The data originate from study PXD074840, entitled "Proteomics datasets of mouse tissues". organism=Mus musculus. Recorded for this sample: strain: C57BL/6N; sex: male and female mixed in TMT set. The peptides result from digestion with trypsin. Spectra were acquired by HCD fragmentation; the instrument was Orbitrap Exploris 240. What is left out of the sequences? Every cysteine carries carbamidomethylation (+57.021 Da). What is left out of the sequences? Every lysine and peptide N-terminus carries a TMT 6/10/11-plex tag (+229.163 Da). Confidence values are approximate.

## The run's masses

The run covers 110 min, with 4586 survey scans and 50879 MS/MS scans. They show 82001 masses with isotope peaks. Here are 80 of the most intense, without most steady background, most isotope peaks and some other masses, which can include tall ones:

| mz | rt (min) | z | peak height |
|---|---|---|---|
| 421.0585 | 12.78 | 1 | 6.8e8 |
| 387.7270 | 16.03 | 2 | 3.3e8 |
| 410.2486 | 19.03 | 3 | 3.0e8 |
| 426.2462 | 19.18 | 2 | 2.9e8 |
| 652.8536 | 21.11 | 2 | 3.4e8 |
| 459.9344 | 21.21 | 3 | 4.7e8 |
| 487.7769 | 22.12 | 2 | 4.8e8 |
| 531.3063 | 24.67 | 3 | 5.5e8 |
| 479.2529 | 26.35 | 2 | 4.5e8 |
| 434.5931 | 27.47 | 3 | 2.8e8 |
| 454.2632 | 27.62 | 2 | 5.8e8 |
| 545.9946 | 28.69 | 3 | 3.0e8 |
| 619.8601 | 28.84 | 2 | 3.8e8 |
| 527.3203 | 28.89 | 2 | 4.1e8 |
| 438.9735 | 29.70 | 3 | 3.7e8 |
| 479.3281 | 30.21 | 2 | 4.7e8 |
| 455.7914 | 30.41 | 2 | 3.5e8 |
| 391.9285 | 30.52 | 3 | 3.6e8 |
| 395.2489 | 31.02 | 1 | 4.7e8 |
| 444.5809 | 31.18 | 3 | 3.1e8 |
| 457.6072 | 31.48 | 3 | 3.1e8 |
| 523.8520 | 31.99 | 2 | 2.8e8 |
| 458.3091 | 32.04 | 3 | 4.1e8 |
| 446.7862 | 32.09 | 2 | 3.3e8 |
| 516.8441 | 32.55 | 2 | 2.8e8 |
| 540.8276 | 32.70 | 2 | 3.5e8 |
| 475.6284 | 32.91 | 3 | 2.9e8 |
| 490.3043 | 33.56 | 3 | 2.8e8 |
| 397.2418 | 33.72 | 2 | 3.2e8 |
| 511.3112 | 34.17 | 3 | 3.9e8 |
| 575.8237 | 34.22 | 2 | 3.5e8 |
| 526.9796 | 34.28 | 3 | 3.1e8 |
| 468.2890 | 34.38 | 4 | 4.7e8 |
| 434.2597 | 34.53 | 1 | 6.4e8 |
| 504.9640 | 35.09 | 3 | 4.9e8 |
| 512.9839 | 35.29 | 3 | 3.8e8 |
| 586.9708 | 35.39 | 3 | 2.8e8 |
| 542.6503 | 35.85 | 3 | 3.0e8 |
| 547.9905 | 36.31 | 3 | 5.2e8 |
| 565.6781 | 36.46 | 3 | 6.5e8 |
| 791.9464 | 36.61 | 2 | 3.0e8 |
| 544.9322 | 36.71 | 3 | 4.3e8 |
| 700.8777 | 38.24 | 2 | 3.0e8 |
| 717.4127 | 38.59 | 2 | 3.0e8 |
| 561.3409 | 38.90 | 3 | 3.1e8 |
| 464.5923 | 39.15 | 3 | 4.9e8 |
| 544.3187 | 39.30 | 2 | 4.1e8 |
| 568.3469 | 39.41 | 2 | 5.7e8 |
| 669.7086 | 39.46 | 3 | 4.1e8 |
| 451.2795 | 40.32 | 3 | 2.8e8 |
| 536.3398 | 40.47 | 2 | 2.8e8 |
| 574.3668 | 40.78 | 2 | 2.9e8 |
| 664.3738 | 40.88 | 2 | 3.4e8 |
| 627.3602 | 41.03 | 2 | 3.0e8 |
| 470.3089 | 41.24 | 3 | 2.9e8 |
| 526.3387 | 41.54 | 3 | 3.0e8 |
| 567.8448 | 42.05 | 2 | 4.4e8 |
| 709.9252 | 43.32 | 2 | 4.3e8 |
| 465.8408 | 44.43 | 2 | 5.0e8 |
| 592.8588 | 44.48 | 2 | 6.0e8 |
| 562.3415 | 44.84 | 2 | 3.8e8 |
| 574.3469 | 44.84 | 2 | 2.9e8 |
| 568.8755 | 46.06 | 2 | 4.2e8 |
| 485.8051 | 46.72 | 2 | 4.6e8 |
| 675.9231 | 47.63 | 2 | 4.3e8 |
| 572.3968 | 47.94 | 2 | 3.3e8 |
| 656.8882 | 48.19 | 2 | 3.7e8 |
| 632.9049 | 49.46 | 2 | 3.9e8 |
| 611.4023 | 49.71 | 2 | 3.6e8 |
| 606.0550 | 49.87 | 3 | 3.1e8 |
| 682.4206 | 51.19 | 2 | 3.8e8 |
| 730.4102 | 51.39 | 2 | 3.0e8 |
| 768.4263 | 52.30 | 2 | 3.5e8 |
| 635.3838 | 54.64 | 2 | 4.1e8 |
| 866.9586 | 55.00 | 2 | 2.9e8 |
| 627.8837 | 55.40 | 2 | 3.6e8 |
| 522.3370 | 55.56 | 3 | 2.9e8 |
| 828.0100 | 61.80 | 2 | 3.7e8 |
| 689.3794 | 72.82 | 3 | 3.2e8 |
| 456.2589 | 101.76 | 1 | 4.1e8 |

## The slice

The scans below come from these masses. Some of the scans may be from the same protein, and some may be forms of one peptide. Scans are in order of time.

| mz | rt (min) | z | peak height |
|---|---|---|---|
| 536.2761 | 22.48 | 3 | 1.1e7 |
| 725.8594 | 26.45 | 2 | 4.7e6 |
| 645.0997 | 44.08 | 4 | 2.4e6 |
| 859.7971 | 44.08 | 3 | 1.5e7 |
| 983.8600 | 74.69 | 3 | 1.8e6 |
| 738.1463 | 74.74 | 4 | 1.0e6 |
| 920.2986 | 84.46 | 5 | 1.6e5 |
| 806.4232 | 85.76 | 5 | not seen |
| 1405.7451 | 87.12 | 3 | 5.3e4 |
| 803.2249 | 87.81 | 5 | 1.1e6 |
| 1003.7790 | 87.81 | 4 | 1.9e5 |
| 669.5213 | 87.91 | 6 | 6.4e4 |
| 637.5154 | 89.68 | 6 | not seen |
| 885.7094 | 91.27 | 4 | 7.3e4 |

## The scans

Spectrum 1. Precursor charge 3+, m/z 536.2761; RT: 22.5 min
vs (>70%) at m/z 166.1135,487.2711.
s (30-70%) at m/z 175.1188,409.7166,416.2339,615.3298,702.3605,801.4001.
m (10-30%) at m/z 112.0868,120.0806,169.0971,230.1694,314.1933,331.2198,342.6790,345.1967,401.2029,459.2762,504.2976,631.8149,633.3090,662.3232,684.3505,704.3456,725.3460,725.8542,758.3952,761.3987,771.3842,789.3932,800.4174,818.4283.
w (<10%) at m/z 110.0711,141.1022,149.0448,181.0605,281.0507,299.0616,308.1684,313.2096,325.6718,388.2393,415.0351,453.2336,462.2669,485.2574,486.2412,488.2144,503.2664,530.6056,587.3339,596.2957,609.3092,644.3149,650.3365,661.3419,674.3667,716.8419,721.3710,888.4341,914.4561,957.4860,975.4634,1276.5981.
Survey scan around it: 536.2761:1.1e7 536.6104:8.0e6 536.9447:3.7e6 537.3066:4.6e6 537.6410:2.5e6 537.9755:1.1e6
Fragment matches: {"imm. R-NH3": 112.0868, "imm. F": 120.0806, "int. PA-CO": 141.1022, "y2++": 166.1135, "int. PA": 169.0971, "y1": 175.1188, "intact tag": 230.1694, "y2-H2O": 313.2096, "y2-NH3": 314.1933, "y5++": 325.6718, "y2": 331.2198, "b1": 345.1967, "a2": 388.2393, "y7-NH3++": 401.2029, "y7++": 409.7166, "b2": 416.2339, "y8++": 453.2336, "a3": 459.2762, "y4-H2O": 485.2574, "y4-NH3": 486.2412, "b3": 487.2711, "int. PAFGD": 488.2144, "y4": 503.2664, "p-NH3+++": 530.6056, "a4": 587.3339, "y11++": 596.2957, "b4": 615.3298, "y12++": 631.8149, "y5-NH3": 633.3090, "int. PAFGDR": 644.3149, "y5": 650.3365, "a5": 674.3667, "b5-H2O": 684.3505, "b5": 702.3605, "y6-NH3": 704.3456, "y6": 721.3710, "a6": 761.3987, "b6-H2O": 771.3842, "b6": 789.3932, "y7-H2O": 800.4174, "y7-NH3": 801.4001, "y7": 818.4283, "y8-NH3": 888.4341, "b8": 957.4860, "y9-NH3": 975.4634, "b11": 1276.5981}
Possible sequences:
1. DAAQSSPAFGDRR	99%
Protein: Delta-aminolevulinic acid dehydratase (Alad, P10518)

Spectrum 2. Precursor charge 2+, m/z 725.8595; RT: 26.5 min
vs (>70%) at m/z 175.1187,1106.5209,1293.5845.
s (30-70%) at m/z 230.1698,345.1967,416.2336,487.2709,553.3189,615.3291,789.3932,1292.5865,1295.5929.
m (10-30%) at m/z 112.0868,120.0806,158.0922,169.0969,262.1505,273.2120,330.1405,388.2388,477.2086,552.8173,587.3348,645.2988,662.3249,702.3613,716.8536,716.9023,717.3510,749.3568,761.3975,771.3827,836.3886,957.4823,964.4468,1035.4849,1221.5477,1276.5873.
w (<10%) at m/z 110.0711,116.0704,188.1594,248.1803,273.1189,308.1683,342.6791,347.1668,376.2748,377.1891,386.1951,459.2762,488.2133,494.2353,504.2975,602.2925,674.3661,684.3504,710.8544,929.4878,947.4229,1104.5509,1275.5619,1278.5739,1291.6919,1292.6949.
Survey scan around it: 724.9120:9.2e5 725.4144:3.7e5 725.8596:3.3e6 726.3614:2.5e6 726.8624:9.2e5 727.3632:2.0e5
Relative to scan 1, this peptide measures about 156.10 Da lighter. Shared peaks include that scan's b1, b2, b3, b4, b5, b6, b8 and y1. Shifted by that mass: that scan's y4 to 347.1668 (y3 here), y5 to 494.2353 (y4 here), y7 to 662.3249 (y6 here).
Fragment matches: {"imm. R-NH3": 112.0868, "imm. F": 120.0806, "y1-NH3": 158.0922, "int. PA": 169.0969, "y1": 175.1187, "intact tag": 230.1698, "y2-NH3": 273.1189, "y3-NH3": 330.1405, "b1": 345.1967, "y3": 347.1668, "a2": 388.2388, "b2": 416.2336, "a3": 459.2762, "y4-NH3": 477.2086, "b3": 487.2709, "int. PAFGD": 488.2133, "y4": 494.2353, "a4": 587.3348, "b4": 615.3291, "y6-NH3": 645.2988, "y6": 662.3249, "a5": 674.3661, "b5-H2O": 684.3504, "b5": 702.3613, "p-H2O++": 716.8536, "p-NH3++": 717.3510, "y7": 749.3568, "a6": 761.3975, "b6-H2O": 771.3827, "b6": 789.3932, "y8": 836.3886, "a8": 929.4878, "y9-NH3": 947.4229, "b8": 957.4823, "y9": 964.4468, "y10": 1035.4849, "b9": 1104.5509, "y11": 1106.5209}
Possible sequences:
1. DAAQSSPAFGDR	99%
Protein: Delta-aminolevulinic acid dehydratase (Alad, P10518)

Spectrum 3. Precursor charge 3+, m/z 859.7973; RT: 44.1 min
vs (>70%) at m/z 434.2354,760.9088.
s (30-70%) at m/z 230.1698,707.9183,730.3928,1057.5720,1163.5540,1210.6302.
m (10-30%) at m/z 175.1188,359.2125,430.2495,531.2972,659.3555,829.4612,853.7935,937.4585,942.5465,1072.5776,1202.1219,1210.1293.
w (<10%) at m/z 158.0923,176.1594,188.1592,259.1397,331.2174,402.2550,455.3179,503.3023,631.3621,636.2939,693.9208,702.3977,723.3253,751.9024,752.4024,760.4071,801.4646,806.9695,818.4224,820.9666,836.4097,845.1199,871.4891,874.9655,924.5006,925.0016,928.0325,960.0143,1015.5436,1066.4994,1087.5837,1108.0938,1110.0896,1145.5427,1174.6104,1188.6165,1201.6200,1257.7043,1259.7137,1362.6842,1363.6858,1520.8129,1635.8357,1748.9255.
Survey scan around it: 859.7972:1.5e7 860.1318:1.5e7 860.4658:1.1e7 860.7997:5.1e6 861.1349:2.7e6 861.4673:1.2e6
Fragment matches: {"y1-NH3": 158.0923, "y1": 175.1188, "intact tag": 230.1698, "y2-NH3": 259.1397, "a1": 331.2174, "b1": 359.2125, "a2": 402.2550, "b2": 430.2495, "y4": 434.2354, "int. KP": 455.3179, "a3": 503.3023, "b3": 531.2972, "a4": 631.3621, "y6": 636.2939, "b4": 659.3555, "a5": 702.3977, "b9++": 707.9183, "y7": 723.3253, "b5": 730.3928, "y12-H2O++": 751.9024, "y12-NH3++": 752.4024, "y12++": 760.9088, "a6": 801.4646, "y13++": 818.4224, "b11++": 820.9666, "b6": 829.4612, "y8": 836.4097, "p-H2O+++": 853.7935, "b12++": 871.4891, "y14++": 874.9655, "y15++": 924.5006, "y15++ isotope": 925.0016, "b13++": 928.0325, "y9": 937.4585, "b7": 942.5465, "y16++": 960.0143, "b8": 1057.5720, "y10": 1066.4994, "b16++": 1072.5776, "b17++": 1108.0938, "y19++": 1110.0896, "y11-H2O": 1145.5427, "y11": 1163.5540, "y12": 1520.8129, "y13": 1635.8357, "y14": 1748.9255}
Possible sequences:
1. EATQAVLDKPETLSSDASTR	99%
Protein: Very long-chain specific acyl-CoA dehydrogenase, mitochondrial (Acadvl, P50544)

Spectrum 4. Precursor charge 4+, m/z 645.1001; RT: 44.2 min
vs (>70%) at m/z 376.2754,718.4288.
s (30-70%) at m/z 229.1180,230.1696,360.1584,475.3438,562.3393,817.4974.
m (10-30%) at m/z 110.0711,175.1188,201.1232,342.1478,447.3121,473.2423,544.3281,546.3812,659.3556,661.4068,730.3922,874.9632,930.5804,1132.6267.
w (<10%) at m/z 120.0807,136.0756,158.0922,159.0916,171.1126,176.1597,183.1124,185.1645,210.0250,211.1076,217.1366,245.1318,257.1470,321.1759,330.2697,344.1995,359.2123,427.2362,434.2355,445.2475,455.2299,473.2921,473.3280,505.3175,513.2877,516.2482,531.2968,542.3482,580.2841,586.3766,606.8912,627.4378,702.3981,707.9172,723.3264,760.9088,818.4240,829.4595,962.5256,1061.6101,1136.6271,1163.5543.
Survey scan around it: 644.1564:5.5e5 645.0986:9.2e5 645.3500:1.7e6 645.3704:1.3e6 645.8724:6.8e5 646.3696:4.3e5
Same neutral mass as scan 3, at another charge and at about the same time. Recurring here: that scan's b9++, y1, y4, y7, y11, y12++, y13++ and y14++.
Fragment matches: {"y1-NH3": 158.0922, "y1": 175.1188, "intact tag": 230.1696, "b1": 359.2123, "y4": 434.2355, "b3-H2O": 513.2877, "b3": 531.2968, "b4": 659.3556, "a5": 702.3981, "b9++": 707.9172, "y7": 723.3264, "b5": 730.3922, "y12++": 760.9088, "y13++": 818.4240, "b6": 829.4595, "y14++": 874.9632, "y11": 1163.5543}
Possible sequences:
1. EATQAVLDKPETLSSDASTR	90%
Protein: Very long-chain specific acyl-CoA dehydrogenase, mitochondrial (Acadvl, P50544)

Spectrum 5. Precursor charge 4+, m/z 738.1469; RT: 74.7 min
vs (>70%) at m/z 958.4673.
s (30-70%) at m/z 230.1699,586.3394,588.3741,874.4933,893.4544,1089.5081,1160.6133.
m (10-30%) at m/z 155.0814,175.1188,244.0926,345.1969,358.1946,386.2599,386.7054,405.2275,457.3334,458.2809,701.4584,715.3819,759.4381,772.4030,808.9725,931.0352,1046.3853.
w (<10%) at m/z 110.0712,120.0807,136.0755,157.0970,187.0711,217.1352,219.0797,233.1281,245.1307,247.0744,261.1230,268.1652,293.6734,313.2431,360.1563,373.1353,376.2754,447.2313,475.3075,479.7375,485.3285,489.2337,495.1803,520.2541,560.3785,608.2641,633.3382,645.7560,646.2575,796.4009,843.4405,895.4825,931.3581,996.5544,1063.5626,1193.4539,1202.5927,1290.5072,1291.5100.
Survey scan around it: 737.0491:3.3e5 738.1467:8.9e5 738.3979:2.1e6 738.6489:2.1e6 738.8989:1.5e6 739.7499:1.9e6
Fragment matches: {"imm. Y": 136.0755, "int. PG": 155.0814, "y1": 175.1188, "int. EG": 187.0711, "int. ML-CO": 217.1352, "int. DM-CO": 219.0797, "intact tag": 230.1699, "int. PY-CO": 233.1281, "int. GAD": 244.0926, "int. ML": 245.1307, "int. DM": 247.0744, "int. PY": 261.1230, "int. PGL": 268.1652, "b1": 345.1969, "int. DML": 360.1563, "int. EGAD": 373.1353, "y3": 405.2275, "y7++": 447.2313, "int. VK": 457.3334, "b2": 458.2809, "int. PYLD": 489.2337, "y4": 520.2541, "b3": 586.3394, "int. MVK": 588.3741, "y5": 633.3382, "int. LMVK": 701.4584, "b4": 715.3819, "y11++": 759.4381, "b5": 772.4030, "y6": 796.4009, "y12++": 808.9725, "b6": 843.4405, "y13++": 874.4933, "y7": 893.4544, "b12++": 895.4825, "y14++": 931.0352, "b7": 958.4673, "y15++": 996.5544, "y9": 1063.5626, "b8": 1089.5081, "y10": 1160.6133, "b9": 1202.5927}
Possible sequences:
1. DIQEGADMLMVKPGLPYLDMVR	99%
Protein: Delta-aminolevulinic acid dehydratase (Alad, P10518)

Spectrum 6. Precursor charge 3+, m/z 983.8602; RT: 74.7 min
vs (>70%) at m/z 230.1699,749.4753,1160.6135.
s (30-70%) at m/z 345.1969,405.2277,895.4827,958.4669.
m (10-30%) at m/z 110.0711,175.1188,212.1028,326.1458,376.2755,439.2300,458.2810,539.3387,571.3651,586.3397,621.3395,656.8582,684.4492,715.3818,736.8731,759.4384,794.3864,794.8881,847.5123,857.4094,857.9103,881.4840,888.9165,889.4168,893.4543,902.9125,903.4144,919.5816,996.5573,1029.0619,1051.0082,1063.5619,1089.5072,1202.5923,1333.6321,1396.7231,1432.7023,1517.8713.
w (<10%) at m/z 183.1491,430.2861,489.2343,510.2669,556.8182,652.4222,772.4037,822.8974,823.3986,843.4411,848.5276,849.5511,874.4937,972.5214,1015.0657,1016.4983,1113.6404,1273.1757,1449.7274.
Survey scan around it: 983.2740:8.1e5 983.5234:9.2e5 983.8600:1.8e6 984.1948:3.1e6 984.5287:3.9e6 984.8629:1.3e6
The same neutral mass as scan 5, in a different charge state and at about the same time. Recurring here: scan 5's y1, y3, y7, y9, y10, y11++, y13++ and y15++.
Fragment matches: {"y1": 175.1188, "intact tag": 230.1699, "b1": 345.1969, "y3": 405.2277, "a2": 430.2861, "b2": 458.2810, "int. PYLD": 489.2343, "b3": 586.3397, "b4": 715.3818, "y11++": 759.4384, "b5": 772.4037, "b6": 843.4411, "y13++": 874.4937, "y7": 893.4543, "b12++": 895.4827, "b7": 958.4669, "b14++": 972.5214, "y15++": 996.5573, "b15++": 1029.0619, "y9": 1063.5619, "b8": 1089.5072, "y10": 1160.6135, "b9": 1202.5923, "b19++": 1273.1757, "b10": 1333.6321, "b11": 1432.7023, "y11": 1517.8713}
Possible sequences:
1. DIQEGADMLMVKPGLPYLDMVR	99%
Protein: Delta-aminolevulinic acid dehydratase (Alad, P10518)

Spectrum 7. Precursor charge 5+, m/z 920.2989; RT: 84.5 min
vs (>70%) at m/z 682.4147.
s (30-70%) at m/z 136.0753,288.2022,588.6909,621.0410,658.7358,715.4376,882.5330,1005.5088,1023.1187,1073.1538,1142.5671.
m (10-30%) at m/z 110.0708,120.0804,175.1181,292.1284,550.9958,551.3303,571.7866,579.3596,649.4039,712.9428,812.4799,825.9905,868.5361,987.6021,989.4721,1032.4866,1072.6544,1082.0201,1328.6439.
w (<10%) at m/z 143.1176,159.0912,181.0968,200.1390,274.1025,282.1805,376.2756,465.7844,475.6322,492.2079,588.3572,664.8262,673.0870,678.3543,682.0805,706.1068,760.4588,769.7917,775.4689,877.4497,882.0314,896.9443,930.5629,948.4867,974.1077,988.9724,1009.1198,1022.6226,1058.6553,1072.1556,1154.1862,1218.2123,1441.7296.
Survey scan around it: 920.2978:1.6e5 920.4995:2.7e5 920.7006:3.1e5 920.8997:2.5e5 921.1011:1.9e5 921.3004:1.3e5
Fragment matches: {"imm. H": 110.0708, "imm. F": 120.0804, "imm. Y": 136.0753, "imm. W": 159.0912, "y1": 175.1181, "int. SGE": 274.1025, "int. PLA": 282.1805, "y2": 288.2022, "int. YQ": 292.1284, "b4++": 465.7844, "b6+++": 475.6322, "b8+++": 550.9958, "b8+++ isotope": 551.3303, "y11++": 571.7866, "b9+++": 588.6909, "b10+++": 621.0410, "b11+++": 658.7358, "y12++": 664.8262, "y6": 678.3543, "b12+++": 682.4147, "b6++": 712.9428, "b13+++": 715.4376, "b14+++": 769.7917, "b15+++": 812.4799, "b8++": 825.9905, "y8": 877.4497, "b9++": 882.5330, "b4": 930.5629, "y9": 948.4867, "b11++": 987.6021, "y18++": 988.9724, "y10": 1005.5088, "b12++": 1023.1187, "y19++": 1032.4866, "b13++": 1072.6544, "b13++ isotope": 1073.1538, "y20++": 1082.0201, "y11": 1142.5671, "b14++": 1154.1862, "b15++": 1218.2123, "y12": 1328.6439, "y13": 1441.7296}
Possible sequences:
1. EVKDKHPELPLAVYQVSGEFAMLWHGAQAGAFDLR	99%
Protein: Delta-aminolevulinic acid dehydratase (Alad, P10518)

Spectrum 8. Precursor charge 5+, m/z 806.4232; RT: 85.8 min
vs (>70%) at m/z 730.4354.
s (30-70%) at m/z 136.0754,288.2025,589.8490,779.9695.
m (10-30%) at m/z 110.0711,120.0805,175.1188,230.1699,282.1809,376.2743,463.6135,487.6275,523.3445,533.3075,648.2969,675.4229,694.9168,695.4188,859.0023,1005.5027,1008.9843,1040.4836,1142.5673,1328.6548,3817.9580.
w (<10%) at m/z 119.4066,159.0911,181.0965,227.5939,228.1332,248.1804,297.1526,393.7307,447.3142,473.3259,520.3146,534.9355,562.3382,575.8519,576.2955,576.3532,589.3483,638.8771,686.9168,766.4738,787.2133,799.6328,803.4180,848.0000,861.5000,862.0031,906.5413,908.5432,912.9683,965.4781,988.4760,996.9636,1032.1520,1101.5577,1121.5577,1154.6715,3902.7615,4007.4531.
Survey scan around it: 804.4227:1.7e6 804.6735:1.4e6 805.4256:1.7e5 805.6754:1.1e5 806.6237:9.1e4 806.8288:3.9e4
Compared with scan 7, the neutral mass is about 569.38 Da lighter. Shared peaks include that scan's y1, y2, y10, y11 and y12.
Fragment matches: {"imm. H": 110.0711, "imm. F": 120.0805, "imm. Y": 136.0754, "imm. W": 159.0911, "y1": 175.1188, "int. QV": 228.1332, "intact tag": 230.1699, "int. PLA": 282.1809, "y2": 288.2025, "b8+++": 463.6135, "b10+++": 520.3146, "b5++": 533.3075, "b6++": 589.8490, "b8++": 694.9168, "b8++ isotope": 695.4188, "b9++": 730.4354, "b10++": 779.9695, "b11++": 861.5000, "b11++ isotope": 862.0031, "y10-NH3": 988.4760, "y18++": 996.9636, "y10": 1005.5027, "y19++": 1040.4836, "y11": 1142.5673, "y12": 1328.6548}
Possible sequences:
1. DKHPELPLAVYQVSGEFAM[Oxidation]LWHGAQAGAFDLR	90%
Protein: Delta-aminolevulinic acid dehydratase (Alad, P10518)

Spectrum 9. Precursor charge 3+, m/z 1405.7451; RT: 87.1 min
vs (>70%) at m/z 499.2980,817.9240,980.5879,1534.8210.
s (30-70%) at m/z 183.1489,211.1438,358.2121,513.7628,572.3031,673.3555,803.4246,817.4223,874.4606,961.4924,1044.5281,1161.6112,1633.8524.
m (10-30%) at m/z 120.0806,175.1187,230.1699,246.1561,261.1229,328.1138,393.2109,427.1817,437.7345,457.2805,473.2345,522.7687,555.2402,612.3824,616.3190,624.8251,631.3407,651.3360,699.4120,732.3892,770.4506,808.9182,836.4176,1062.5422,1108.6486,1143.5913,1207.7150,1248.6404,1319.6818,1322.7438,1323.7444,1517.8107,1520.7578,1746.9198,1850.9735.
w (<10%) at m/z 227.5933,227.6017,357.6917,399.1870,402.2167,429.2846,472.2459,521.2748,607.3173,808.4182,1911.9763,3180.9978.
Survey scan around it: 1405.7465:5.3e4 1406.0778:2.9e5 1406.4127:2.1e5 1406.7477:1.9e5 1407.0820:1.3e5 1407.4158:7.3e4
Fragment matches: {"imm. F": 120.0806, "y1": 175.1187, "int. PI-CO": 183.1489, "int. PI": 211.1438, "intact tag": 230.1699, "y2": 246.1561, "int. YP": 261.1229, "int. PDD": 328.1138, "int. PIF": 358.2121, "int. DVPD": 427.1817, "int. PIFV": 457.2805, "y5": 499.2980, "int. YPIF": 521.2748, "int. PDDVQ": 555.2402, "y6": 612.3824, "b3": 631.3407, "int. PIFVTD": 673.3555, "y7": 699.4120, "b4": 732.3892, "y8": 770.4506, "b5": 803.4246, "b6": 874.4606, "b7": 961.4924, "y10": 980.5879, "b8-H2O": 1044.5281, "b8": 1062.5422, "y11": 1108.6486, "b9-H2O": 1143.5913, "b9": 1161.6112, "y12": 1207.7150, "b10": 1248.6404, "b11": 1319.6818, "y13": 1322.7438, "y13 isotope": 1323.7444, "b13": 1520.7578, "y15": 1534.8210, "b15": 1746.9198}
Possible sequences:
1. SWQTAASTVSASNLIYPIFVTDVPDDVQPIASLPGVAR	99%
Protein: Delta-aminolevulinic acid dehydratase (Alad, P10518)

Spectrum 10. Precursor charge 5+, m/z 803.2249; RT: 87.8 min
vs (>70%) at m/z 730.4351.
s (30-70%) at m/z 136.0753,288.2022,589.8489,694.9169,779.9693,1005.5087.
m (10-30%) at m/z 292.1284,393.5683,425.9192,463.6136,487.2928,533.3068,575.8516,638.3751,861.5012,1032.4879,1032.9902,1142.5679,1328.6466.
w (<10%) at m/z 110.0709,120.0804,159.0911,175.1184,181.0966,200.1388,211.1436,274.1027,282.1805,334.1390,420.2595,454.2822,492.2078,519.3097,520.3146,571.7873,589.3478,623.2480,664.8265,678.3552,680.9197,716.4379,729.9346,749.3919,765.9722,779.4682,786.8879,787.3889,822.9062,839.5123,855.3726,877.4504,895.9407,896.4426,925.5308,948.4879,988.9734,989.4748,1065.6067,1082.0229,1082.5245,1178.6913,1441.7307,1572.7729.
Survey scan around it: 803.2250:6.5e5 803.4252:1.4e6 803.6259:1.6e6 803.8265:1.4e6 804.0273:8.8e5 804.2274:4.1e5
Against scan 8, this peptide measures about 15.99 Da lighter. The peaks in common include scan 8's b10++, b10+++, b11++, y1, y2, y10, y11 and y12. Shifted by that mass, divided by the ion's charge: that scan's y18++ to 988.9734, y19++ to 1032.4879.
Fragment matches: {"imm. H": 110.0709, "imm. F": 120.0804, "imm. Y": 136.0753, "imm. W": 159.0911, "y1": 175.1184, "int. LP": 211.1436, "int. SGE": 274.1027, "int. PLA": 282.1805, "y2": 288.2022, "int. YQ": 292.1284, "int. GEF": 334.1390, "b6+++": 393.5683, "b3++": 420.2595, "b7+++": 425.9192, "b8+++": 463.6136, "b9+++": 487.2928, "b10+++": 520.3146, "b5++": 533.3068, "y11++": 571.7873, "b6++": 589.8489, "b7++": 638.3751, "y12++": 664.8265, "y6": 678.3552, "b8++": 694.9169, "b9++": 730.4351, "y7": 749.3919, "b10++": 779.9693, "y14++": 786.8879, "y14++ isotope": 787.3889, "b3": 839.5123, "b11++": 861.5012, "y8": 877.4504, "y16++": 895.9407, "y16++ isotope": 896.4426, "b12++": 925.5308, "y9": 948.4879, "y18++": 988.9734, "y18++ isotope": 989.4748, "y10": 1005.5087, "y19++": 1032.4879, "y19++ isotope": 1032.9902, "b5": 1065.6067, "y20++": 1082.0229, "y20++ isotope": 1082.5245, "y11": 1142.5679, "b6": 1178.6913, "y12": 1328.6466, "y13": 1441.7307, "y14": 1572.7729}
Possible sequences:
1. DKHPELPLAVYQVSGEFAMLWHGAQAGAFDLR	99%
Protein: Delta-aminolevulinic acid dehydratase (Alad, P10518)

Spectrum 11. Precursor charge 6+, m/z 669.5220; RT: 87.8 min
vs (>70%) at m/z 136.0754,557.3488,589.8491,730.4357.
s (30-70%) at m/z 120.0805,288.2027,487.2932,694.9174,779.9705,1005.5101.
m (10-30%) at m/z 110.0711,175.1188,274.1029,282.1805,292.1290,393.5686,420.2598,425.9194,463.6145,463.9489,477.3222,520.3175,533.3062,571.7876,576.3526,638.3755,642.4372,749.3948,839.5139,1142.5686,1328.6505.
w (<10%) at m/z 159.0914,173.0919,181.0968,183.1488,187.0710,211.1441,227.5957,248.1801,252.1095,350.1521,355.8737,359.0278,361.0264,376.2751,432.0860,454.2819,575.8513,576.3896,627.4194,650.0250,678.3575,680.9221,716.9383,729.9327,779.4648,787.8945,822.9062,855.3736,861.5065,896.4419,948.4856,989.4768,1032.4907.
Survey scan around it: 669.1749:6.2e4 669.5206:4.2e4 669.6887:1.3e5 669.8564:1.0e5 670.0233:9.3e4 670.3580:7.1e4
The same neutral mass as scan 10, in a different charge state and at about the same time. Shared peaks include scan 10's y6, y7, y9, y10, y11, y11++, y12 and y19++.
Fragment matches: {"imm. H": 110.0711, "imm. F": 120.0805, "imm. Y": 136.0754, "imm. W": 159.0914, "y1": 175.1188, "int. LP-CO": 183.1488, "int. GE": 187.0710, "int. LP": 211.1441, "int. SGE": 274.1029, "int. PLA": 282.1805, "y2": 288.2027, "int. YQ": 292.1290, "int. FAM": 350.1521, "b5+++": 355.8737, "b6+++": 393.5686, "b3++": 420.2598, "b7+++": 425.9194, "b8+++": 463.6145, "b8+++ isotope": 463.9489, "b9+++": 487.2932, "b10+++": 520.3175, "b5++": 533.3062, "y11++": 571.7876, "b6++": 589.8491, "b7++": 638.3755, "y6": 678.3575, "b8++": 694.9174, "b9++": 730.4357, "y7": 749.3948, "b10++": 779.9705, "b3": 839.5139, "b11++": 861.5065, "y9": 948.4856, "y10": 1005.5101, "y19++": 1032.4907, "y11": 1142.5686, "y12": 1328.6505}
Possible sequences:
1. DKHPELPLAVYQVSGEFAMLWHGAQAGAFDLR	99%
Protein: Delta-aminolevulinic acid dehydratase (Alad, P10518)

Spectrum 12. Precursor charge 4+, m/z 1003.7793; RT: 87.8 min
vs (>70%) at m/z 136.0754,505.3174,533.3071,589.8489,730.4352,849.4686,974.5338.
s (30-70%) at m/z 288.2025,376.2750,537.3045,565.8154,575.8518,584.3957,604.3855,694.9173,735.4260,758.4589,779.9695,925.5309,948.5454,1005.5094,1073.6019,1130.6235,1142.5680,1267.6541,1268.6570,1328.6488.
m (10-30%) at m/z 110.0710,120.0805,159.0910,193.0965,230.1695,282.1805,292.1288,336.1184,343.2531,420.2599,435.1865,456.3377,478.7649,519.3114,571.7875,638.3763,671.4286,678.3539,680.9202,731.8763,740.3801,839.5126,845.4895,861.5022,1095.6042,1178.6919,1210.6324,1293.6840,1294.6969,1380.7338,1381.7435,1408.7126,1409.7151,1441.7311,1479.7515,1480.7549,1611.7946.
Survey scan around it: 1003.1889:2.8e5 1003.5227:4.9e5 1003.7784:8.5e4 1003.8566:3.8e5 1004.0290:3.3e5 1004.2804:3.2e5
The same neutral mass as scan 10, at another charge and at about the same time. Recurring here: scan 10's b12++, y2, y6, y10, y11, y11++, y12 and y13.
Fragment matches: {"imm. H": 110.0710, "imm. F": 120.0805, "imm. Y": 136.0754, "imm. W": 159.0910, "intact tag": 230.1695, "int. PLA": 282.1805, "y2": 288.2025, "int. YQ": 292.1288, "b3++": 420.2599, "b5++": 533.3071, "y11++": 571.7875, "b6++": 589.8489, "b7++": 638.3763, "y6": 678.3539, "b8++": 694.9173, "b9++": 730.4352, "b10++": 779.9695, "b3": 839.5126, "b11++": 861.5022, "b12++": 925.5309, "y10": 1005.5094, "y11": 1142.5680, "b6": 1178.6919, "y12": 1328.6488, "y26-H2O++": 1408.7126, "y13": 1441.7311}
Possible sequences:
1. DKHPELPLAVYQVSGEFAMLWHGAQAGAFDLR	90%
Protein: Delta-aminolevulinic acid dehydratase (Alad, P10518)

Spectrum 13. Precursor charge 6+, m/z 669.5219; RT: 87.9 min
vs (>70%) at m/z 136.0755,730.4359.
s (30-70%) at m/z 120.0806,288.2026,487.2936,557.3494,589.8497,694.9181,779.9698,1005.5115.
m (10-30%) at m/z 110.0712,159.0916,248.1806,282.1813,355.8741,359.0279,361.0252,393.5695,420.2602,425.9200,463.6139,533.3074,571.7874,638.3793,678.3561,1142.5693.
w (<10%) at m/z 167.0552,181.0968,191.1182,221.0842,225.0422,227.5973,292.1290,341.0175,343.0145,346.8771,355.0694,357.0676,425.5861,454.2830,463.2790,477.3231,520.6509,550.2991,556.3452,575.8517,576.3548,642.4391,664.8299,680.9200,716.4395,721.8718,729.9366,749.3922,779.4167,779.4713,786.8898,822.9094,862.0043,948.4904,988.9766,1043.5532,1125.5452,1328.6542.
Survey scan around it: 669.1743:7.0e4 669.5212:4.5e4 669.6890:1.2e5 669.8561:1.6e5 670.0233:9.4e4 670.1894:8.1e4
Same neutral mass as scan 12, at another charge and at about the same time. Shared peaks include that scan's b9++, b10++, y2, y6, y10, y11, y11++ and y12.
Fragment matches: {"imm. H": 110.0712, "imm. F": 120.0806, "imm. Y": 136.0755, "imm. W": 159.0916, "int. PLA": 282.1813, "y2": 288.2026, "int. YQ": 292.1290, "b5+++": 355.8741, "b6+++": 393.5695, "b3++": 420.2602, "b7+++": 425.9200, "b8+++": 463.6139, "b9+++": 487.2936, "b5++": 533.3074, "y4": 550.2991, "y11++": 571.7874, "b6++": 589.8497, "b7++": 638.3793, "y12++": 664.8299, "y6": 678.3561, "b8++": 694.9181, "b9++": 730.4359, "y7": 749.3922, "b10++": 779.9698, "y14++": 786.8898, "y9": 948.4904, "y18++": 988.9766, "y10": 1005.5115, "y11-NH3": 1125.5452, "y11": 1142.5693, "y12": 1328.6542}
Possible sequences:
1. DKHPELPLAVYQVSGEFAMLWHGAQAGAFDLR	99%
Protein: Delta-aminolevulinic acid dehydratase (Alad, P10518)

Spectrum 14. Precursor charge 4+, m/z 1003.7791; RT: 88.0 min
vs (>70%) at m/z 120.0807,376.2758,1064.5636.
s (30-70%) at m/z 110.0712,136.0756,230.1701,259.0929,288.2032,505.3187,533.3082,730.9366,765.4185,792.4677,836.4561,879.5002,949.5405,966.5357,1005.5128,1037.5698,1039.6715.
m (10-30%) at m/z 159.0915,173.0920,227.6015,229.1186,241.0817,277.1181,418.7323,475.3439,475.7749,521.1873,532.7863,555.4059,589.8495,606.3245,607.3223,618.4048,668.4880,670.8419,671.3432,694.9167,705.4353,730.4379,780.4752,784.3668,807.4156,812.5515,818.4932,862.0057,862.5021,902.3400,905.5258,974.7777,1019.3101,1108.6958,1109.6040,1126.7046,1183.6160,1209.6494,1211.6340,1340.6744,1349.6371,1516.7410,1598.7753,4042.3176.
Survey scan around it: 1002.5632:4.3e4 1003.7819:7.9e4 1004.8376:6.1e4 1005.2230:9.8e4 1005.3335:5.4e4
The same neutral mass as scan 13, at another charge and at about the same time. Shared peaks include scan 13's b5++, b6++, b8++, b9++, y2 and y10.
Fragment matches: {"imm. H": 110.0712, "imm. F": 120.0807, "imm. Y": 136.0756, "imm. W": 159.0915, "intact tag": 230.1701, "y2": 288.2032, "b5++": 533.3082, "b6++": 589.8495, "b8++": 694.9167, "b9++": 730.4379, "y10": 1005.5128}
Possible sequences:
1. DKHPELPLAVYQVSGEFAMLWHGAQAGAFDLR	60%
Protein: Delta-aminolevulinic acid dehydratase (Alad, P10518), if the peptide is right

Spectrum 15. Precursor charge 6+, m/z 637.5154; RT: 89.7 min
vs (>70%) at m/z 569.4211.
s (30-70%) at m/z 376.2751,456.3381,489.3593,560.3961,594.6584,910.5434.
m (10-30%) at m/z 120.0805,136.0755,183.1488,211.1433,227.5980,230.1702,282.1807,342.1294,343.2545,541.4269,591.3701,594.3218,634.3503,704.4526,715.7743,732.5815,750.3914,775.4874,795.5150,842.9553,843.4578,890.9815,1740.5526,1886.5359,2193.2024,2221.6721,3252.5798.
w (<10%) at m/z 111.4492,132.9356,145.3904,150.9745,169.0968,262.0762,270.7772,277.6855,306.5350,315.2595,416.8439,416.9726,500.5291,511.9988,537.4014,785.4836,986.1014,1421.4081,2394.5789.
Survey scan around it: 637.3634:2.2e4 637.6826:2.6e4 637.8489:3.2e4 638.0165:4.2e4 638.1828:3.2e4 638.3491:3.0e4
Fragment matches: no assignments
Possible sequences: no reliable match

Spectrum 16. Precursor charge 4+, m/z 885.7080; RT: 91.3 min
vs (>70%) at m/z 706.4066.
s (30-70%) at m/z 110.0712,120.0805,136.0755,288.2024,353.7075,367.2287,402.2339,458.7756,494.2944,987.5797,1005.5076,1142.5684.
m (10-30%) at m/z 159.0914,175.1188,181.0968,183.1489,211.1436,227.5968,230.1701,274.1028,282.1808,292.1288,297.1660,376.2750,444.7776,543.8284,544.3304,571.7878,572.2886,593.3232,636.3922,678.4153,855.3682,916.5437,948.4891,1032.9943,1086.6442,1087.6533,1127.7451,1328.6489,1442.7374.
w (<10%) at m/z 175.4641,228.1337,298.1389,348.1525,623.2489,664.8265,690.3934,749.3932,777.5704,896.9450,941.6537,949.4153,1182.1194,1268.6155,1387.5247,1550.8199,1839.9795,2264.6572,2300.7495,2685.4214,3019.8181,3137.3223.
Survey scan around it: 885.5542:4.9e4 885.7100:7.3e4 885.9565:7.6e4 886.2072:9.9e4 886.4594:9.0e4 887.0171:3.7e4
Compared with scan 13, the neutral mass is about 472.28 Da lighter. Recurring here: that scan's y2, y7, y9, y10, y11, y11++, y12 and y12++. Shifted by that mass, divided by the ion's charge: that scan's b5++ to 297.1660 (b3++ here), b6++ to 353.7075 (b4++ here), b7++ to 402.2339 (b5++ here), b8++ to 458.7756 (b6++ here), b9++ to 494.2944 (b7++ here).
Fragment matches: {"imm. H": 110.0712, "imm. F": 120.0805, "imm. Y": 136.0755, "imm. W": 159.0914, "y1": 175.1188, "int. LP-CO": 183.1489, "int. LP": 211.1436, "int. QV": 228.1337, "intact tag": 230.1701, "int. SGE": 274.1028, "int. PLA": 282.1808, "y2": 288.2024, "int. YQ": 292.1288, "b3++": 297.1660, "int. EFA": 348.1525, "b4++": 353.7075, "b1": 367.2287, "b5++": 402.2339, "b6++": 458.7756, "b7++": 494.2944, "b8++": 543.8284, "b8++ isotope": 544.3304, "y11++": 571.7878, "y11++ isotope": 572.2886, "b3": 593.3232, "y12++": 664.8265, "a4": 678.4153, "b4": 706.4066, "y7": 749.3932, "b6": 916.5437, "y9": 948.4891, "b7": 987.5797, "y10": 1005.5076, "b8": 1086.6442, "b8 isotope": 1087.6533, "y11": 1142.5684, "y23-NH3++": 1268.6155, "y12": 1328.6489}
Possible sequences:
1. HPELPLAVYQVSGEFAMLWHGAQAGAFDLR	90%
Protein: Delta-aminolevulinic acid dehydratase (Alad, P10518)

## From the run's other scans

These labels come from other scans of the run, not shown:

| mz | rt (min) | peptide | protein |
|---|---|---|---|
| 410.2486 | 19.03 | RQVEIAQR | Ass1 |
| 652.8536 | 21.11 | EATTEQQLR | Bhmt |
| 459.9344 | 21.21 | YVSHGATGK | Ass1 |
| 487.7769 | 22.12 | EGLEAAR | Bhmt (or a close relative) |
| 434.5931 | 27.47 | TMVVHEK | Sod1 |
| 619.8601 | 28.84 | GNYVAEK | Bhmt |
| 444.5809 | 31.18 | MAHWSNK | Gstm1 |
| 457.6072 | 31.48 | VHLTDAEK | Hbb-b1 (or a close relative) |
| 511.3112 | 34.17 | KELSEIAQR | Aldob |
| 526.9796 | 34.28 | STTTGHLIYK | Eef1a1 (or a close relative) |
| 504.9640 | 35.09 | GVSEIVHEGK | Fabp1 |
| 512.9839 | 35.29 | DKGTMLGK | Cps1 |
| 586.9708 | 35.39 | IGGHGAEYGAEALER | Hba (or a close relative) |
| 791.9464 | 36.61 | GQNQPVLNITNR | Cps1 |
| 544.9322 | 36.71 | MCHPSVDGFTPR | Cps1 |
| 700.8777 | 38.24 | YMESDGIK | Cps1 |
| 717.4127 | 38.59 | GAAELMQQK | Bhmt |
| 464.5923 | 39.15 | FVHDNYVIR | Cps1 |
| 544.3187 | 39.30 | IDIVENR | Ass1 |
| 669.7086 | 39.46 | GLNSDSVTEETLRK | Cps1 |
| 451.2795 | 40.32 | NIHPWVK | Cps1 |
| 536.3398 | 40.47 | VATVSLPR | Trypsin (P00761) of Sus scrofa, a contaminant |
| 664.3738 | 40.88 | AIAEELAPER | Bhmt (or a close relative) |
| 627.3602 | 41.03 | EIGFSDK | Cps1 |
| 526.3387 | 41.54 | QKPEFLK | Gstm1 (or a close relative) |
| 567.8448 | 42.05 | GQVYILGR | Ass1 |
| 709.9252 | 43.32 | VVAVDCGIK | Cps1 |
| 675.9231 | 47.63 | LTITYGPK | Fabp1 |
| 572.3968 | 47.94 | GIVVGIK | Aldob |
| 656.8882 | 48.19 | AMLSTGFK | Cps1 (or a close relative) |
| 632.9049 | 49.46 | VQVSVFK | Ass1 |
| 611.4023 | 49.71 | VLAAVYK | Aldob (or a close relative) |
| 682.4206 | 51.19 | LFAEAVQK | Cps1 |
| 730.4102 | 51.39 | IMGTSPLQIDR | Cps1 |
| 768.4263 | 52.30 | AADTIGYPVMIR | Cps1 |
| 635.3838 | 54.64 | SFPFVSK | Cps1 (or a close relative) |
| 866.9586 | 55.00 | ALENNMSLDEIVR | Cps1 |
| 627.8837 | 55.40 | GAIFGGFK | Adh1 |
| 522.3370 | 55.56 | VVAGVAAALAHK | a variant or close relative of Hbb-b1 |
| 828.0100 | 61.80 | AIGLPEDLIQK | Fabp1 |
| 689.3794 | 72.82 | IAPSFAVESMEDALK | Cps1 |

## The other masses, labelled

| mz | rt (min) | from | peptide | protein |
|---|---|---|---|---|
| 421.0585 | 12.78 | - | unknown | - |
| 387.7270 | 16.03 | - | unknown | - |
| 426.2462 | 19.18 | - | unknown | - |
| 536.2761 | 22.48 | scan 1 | DAAQSSPAFGDRR | Alad |
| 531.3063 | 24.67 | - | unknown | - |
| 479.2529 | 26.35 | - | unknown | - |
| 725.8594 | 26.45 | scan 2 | DAAQSSPAFGDR | Alad |
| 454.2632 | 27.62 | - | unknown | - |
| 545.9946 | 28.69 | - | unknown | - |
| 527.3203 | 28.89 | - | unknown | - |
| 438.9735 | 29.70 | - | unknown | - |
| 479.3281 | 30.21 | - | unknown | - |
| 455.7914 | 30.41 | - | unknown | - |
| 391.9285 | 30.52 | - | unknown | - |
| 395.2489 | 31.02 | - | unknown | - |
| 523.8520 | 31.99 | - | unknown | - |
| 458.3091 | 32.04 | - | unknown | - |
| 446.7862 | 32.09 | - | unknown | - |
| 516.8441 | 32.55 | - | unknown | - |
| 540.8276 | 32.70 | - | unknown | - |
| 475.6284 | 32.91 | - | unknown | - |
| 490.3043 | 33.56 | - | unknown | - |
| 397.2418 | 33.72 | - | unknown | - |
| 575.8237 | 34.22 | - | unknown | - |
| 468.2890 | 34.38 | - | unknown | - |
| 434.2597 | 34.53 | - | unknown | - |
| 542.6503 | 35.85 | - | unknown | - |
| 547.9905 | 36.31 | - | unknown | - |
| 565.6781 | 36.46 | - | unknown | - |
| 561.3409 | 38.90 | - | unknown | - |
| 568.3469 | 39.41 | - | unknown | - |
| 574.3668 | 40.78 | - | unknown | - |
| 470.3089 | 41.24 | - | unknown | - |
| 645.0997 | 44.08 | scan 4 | EATQAVLDKPETLSSDASTR | Acadvl |
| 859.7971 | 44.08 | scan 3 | EATQAVLDKPETLSSDASTR | Acadvl |
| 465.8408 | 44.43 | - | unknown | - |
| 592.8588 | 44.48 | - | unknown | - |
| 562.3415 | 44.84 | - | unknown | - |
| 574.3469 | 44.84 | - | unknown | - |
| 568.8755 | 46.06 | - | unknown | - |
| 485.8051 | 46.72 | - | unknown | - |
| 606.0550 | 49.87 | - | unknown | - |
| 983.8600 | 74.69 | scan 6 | DIQEGADMLMVKPGLPYLDMVR | Alad |
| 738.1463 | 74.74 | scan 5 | DIQEGADMLMVKPGLPYLDMVR | Alad |
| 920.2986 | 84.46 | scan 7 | EVKDKHPELPLAVYQVSGEFAMLWHGAQAGAFDLR | Alad |
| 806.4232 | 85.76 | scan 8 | DKHPELPLAVYQVSGEFAM[Oxidation]LWHGAQAGAFDLR | Alad |
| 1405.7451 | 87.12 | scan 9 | SWQTAASTVSASNLIYPIFVTDVPDDVQPIASLPGVAR | Alad |
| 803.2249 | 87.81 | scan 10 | DKHPELPLAVYQVSGEFAMLWHGAQAGAFDLR | Alad |
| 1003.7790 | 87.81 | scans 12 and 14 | DKHPELPLAVYQVSGEFAMLWHGAQAGAFDLR | Alad |
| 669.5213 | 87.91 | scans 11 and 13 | DKHPELPLAVYQVSGEFAMLWHGAQAGAFDLR | Alad |
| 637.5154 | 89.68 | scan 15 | unknown | - |
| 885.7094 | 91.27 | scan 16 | HPELPLAVYQVSGEFAMLWHGAQAGAFDLR | Alad |
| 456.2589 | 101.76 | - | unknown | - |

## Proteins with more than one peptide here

- Scans 1, 2, 5, 6, 7, 8, 9, 10, 11, 12, 13 and 16: 7 peptides of Delta-aminolevulinic acid dehydratase (Alad, P10518). These scans cover residues 18-55, 210-222 and 241-297 of its 330 residues. Scan 14 may belong here too.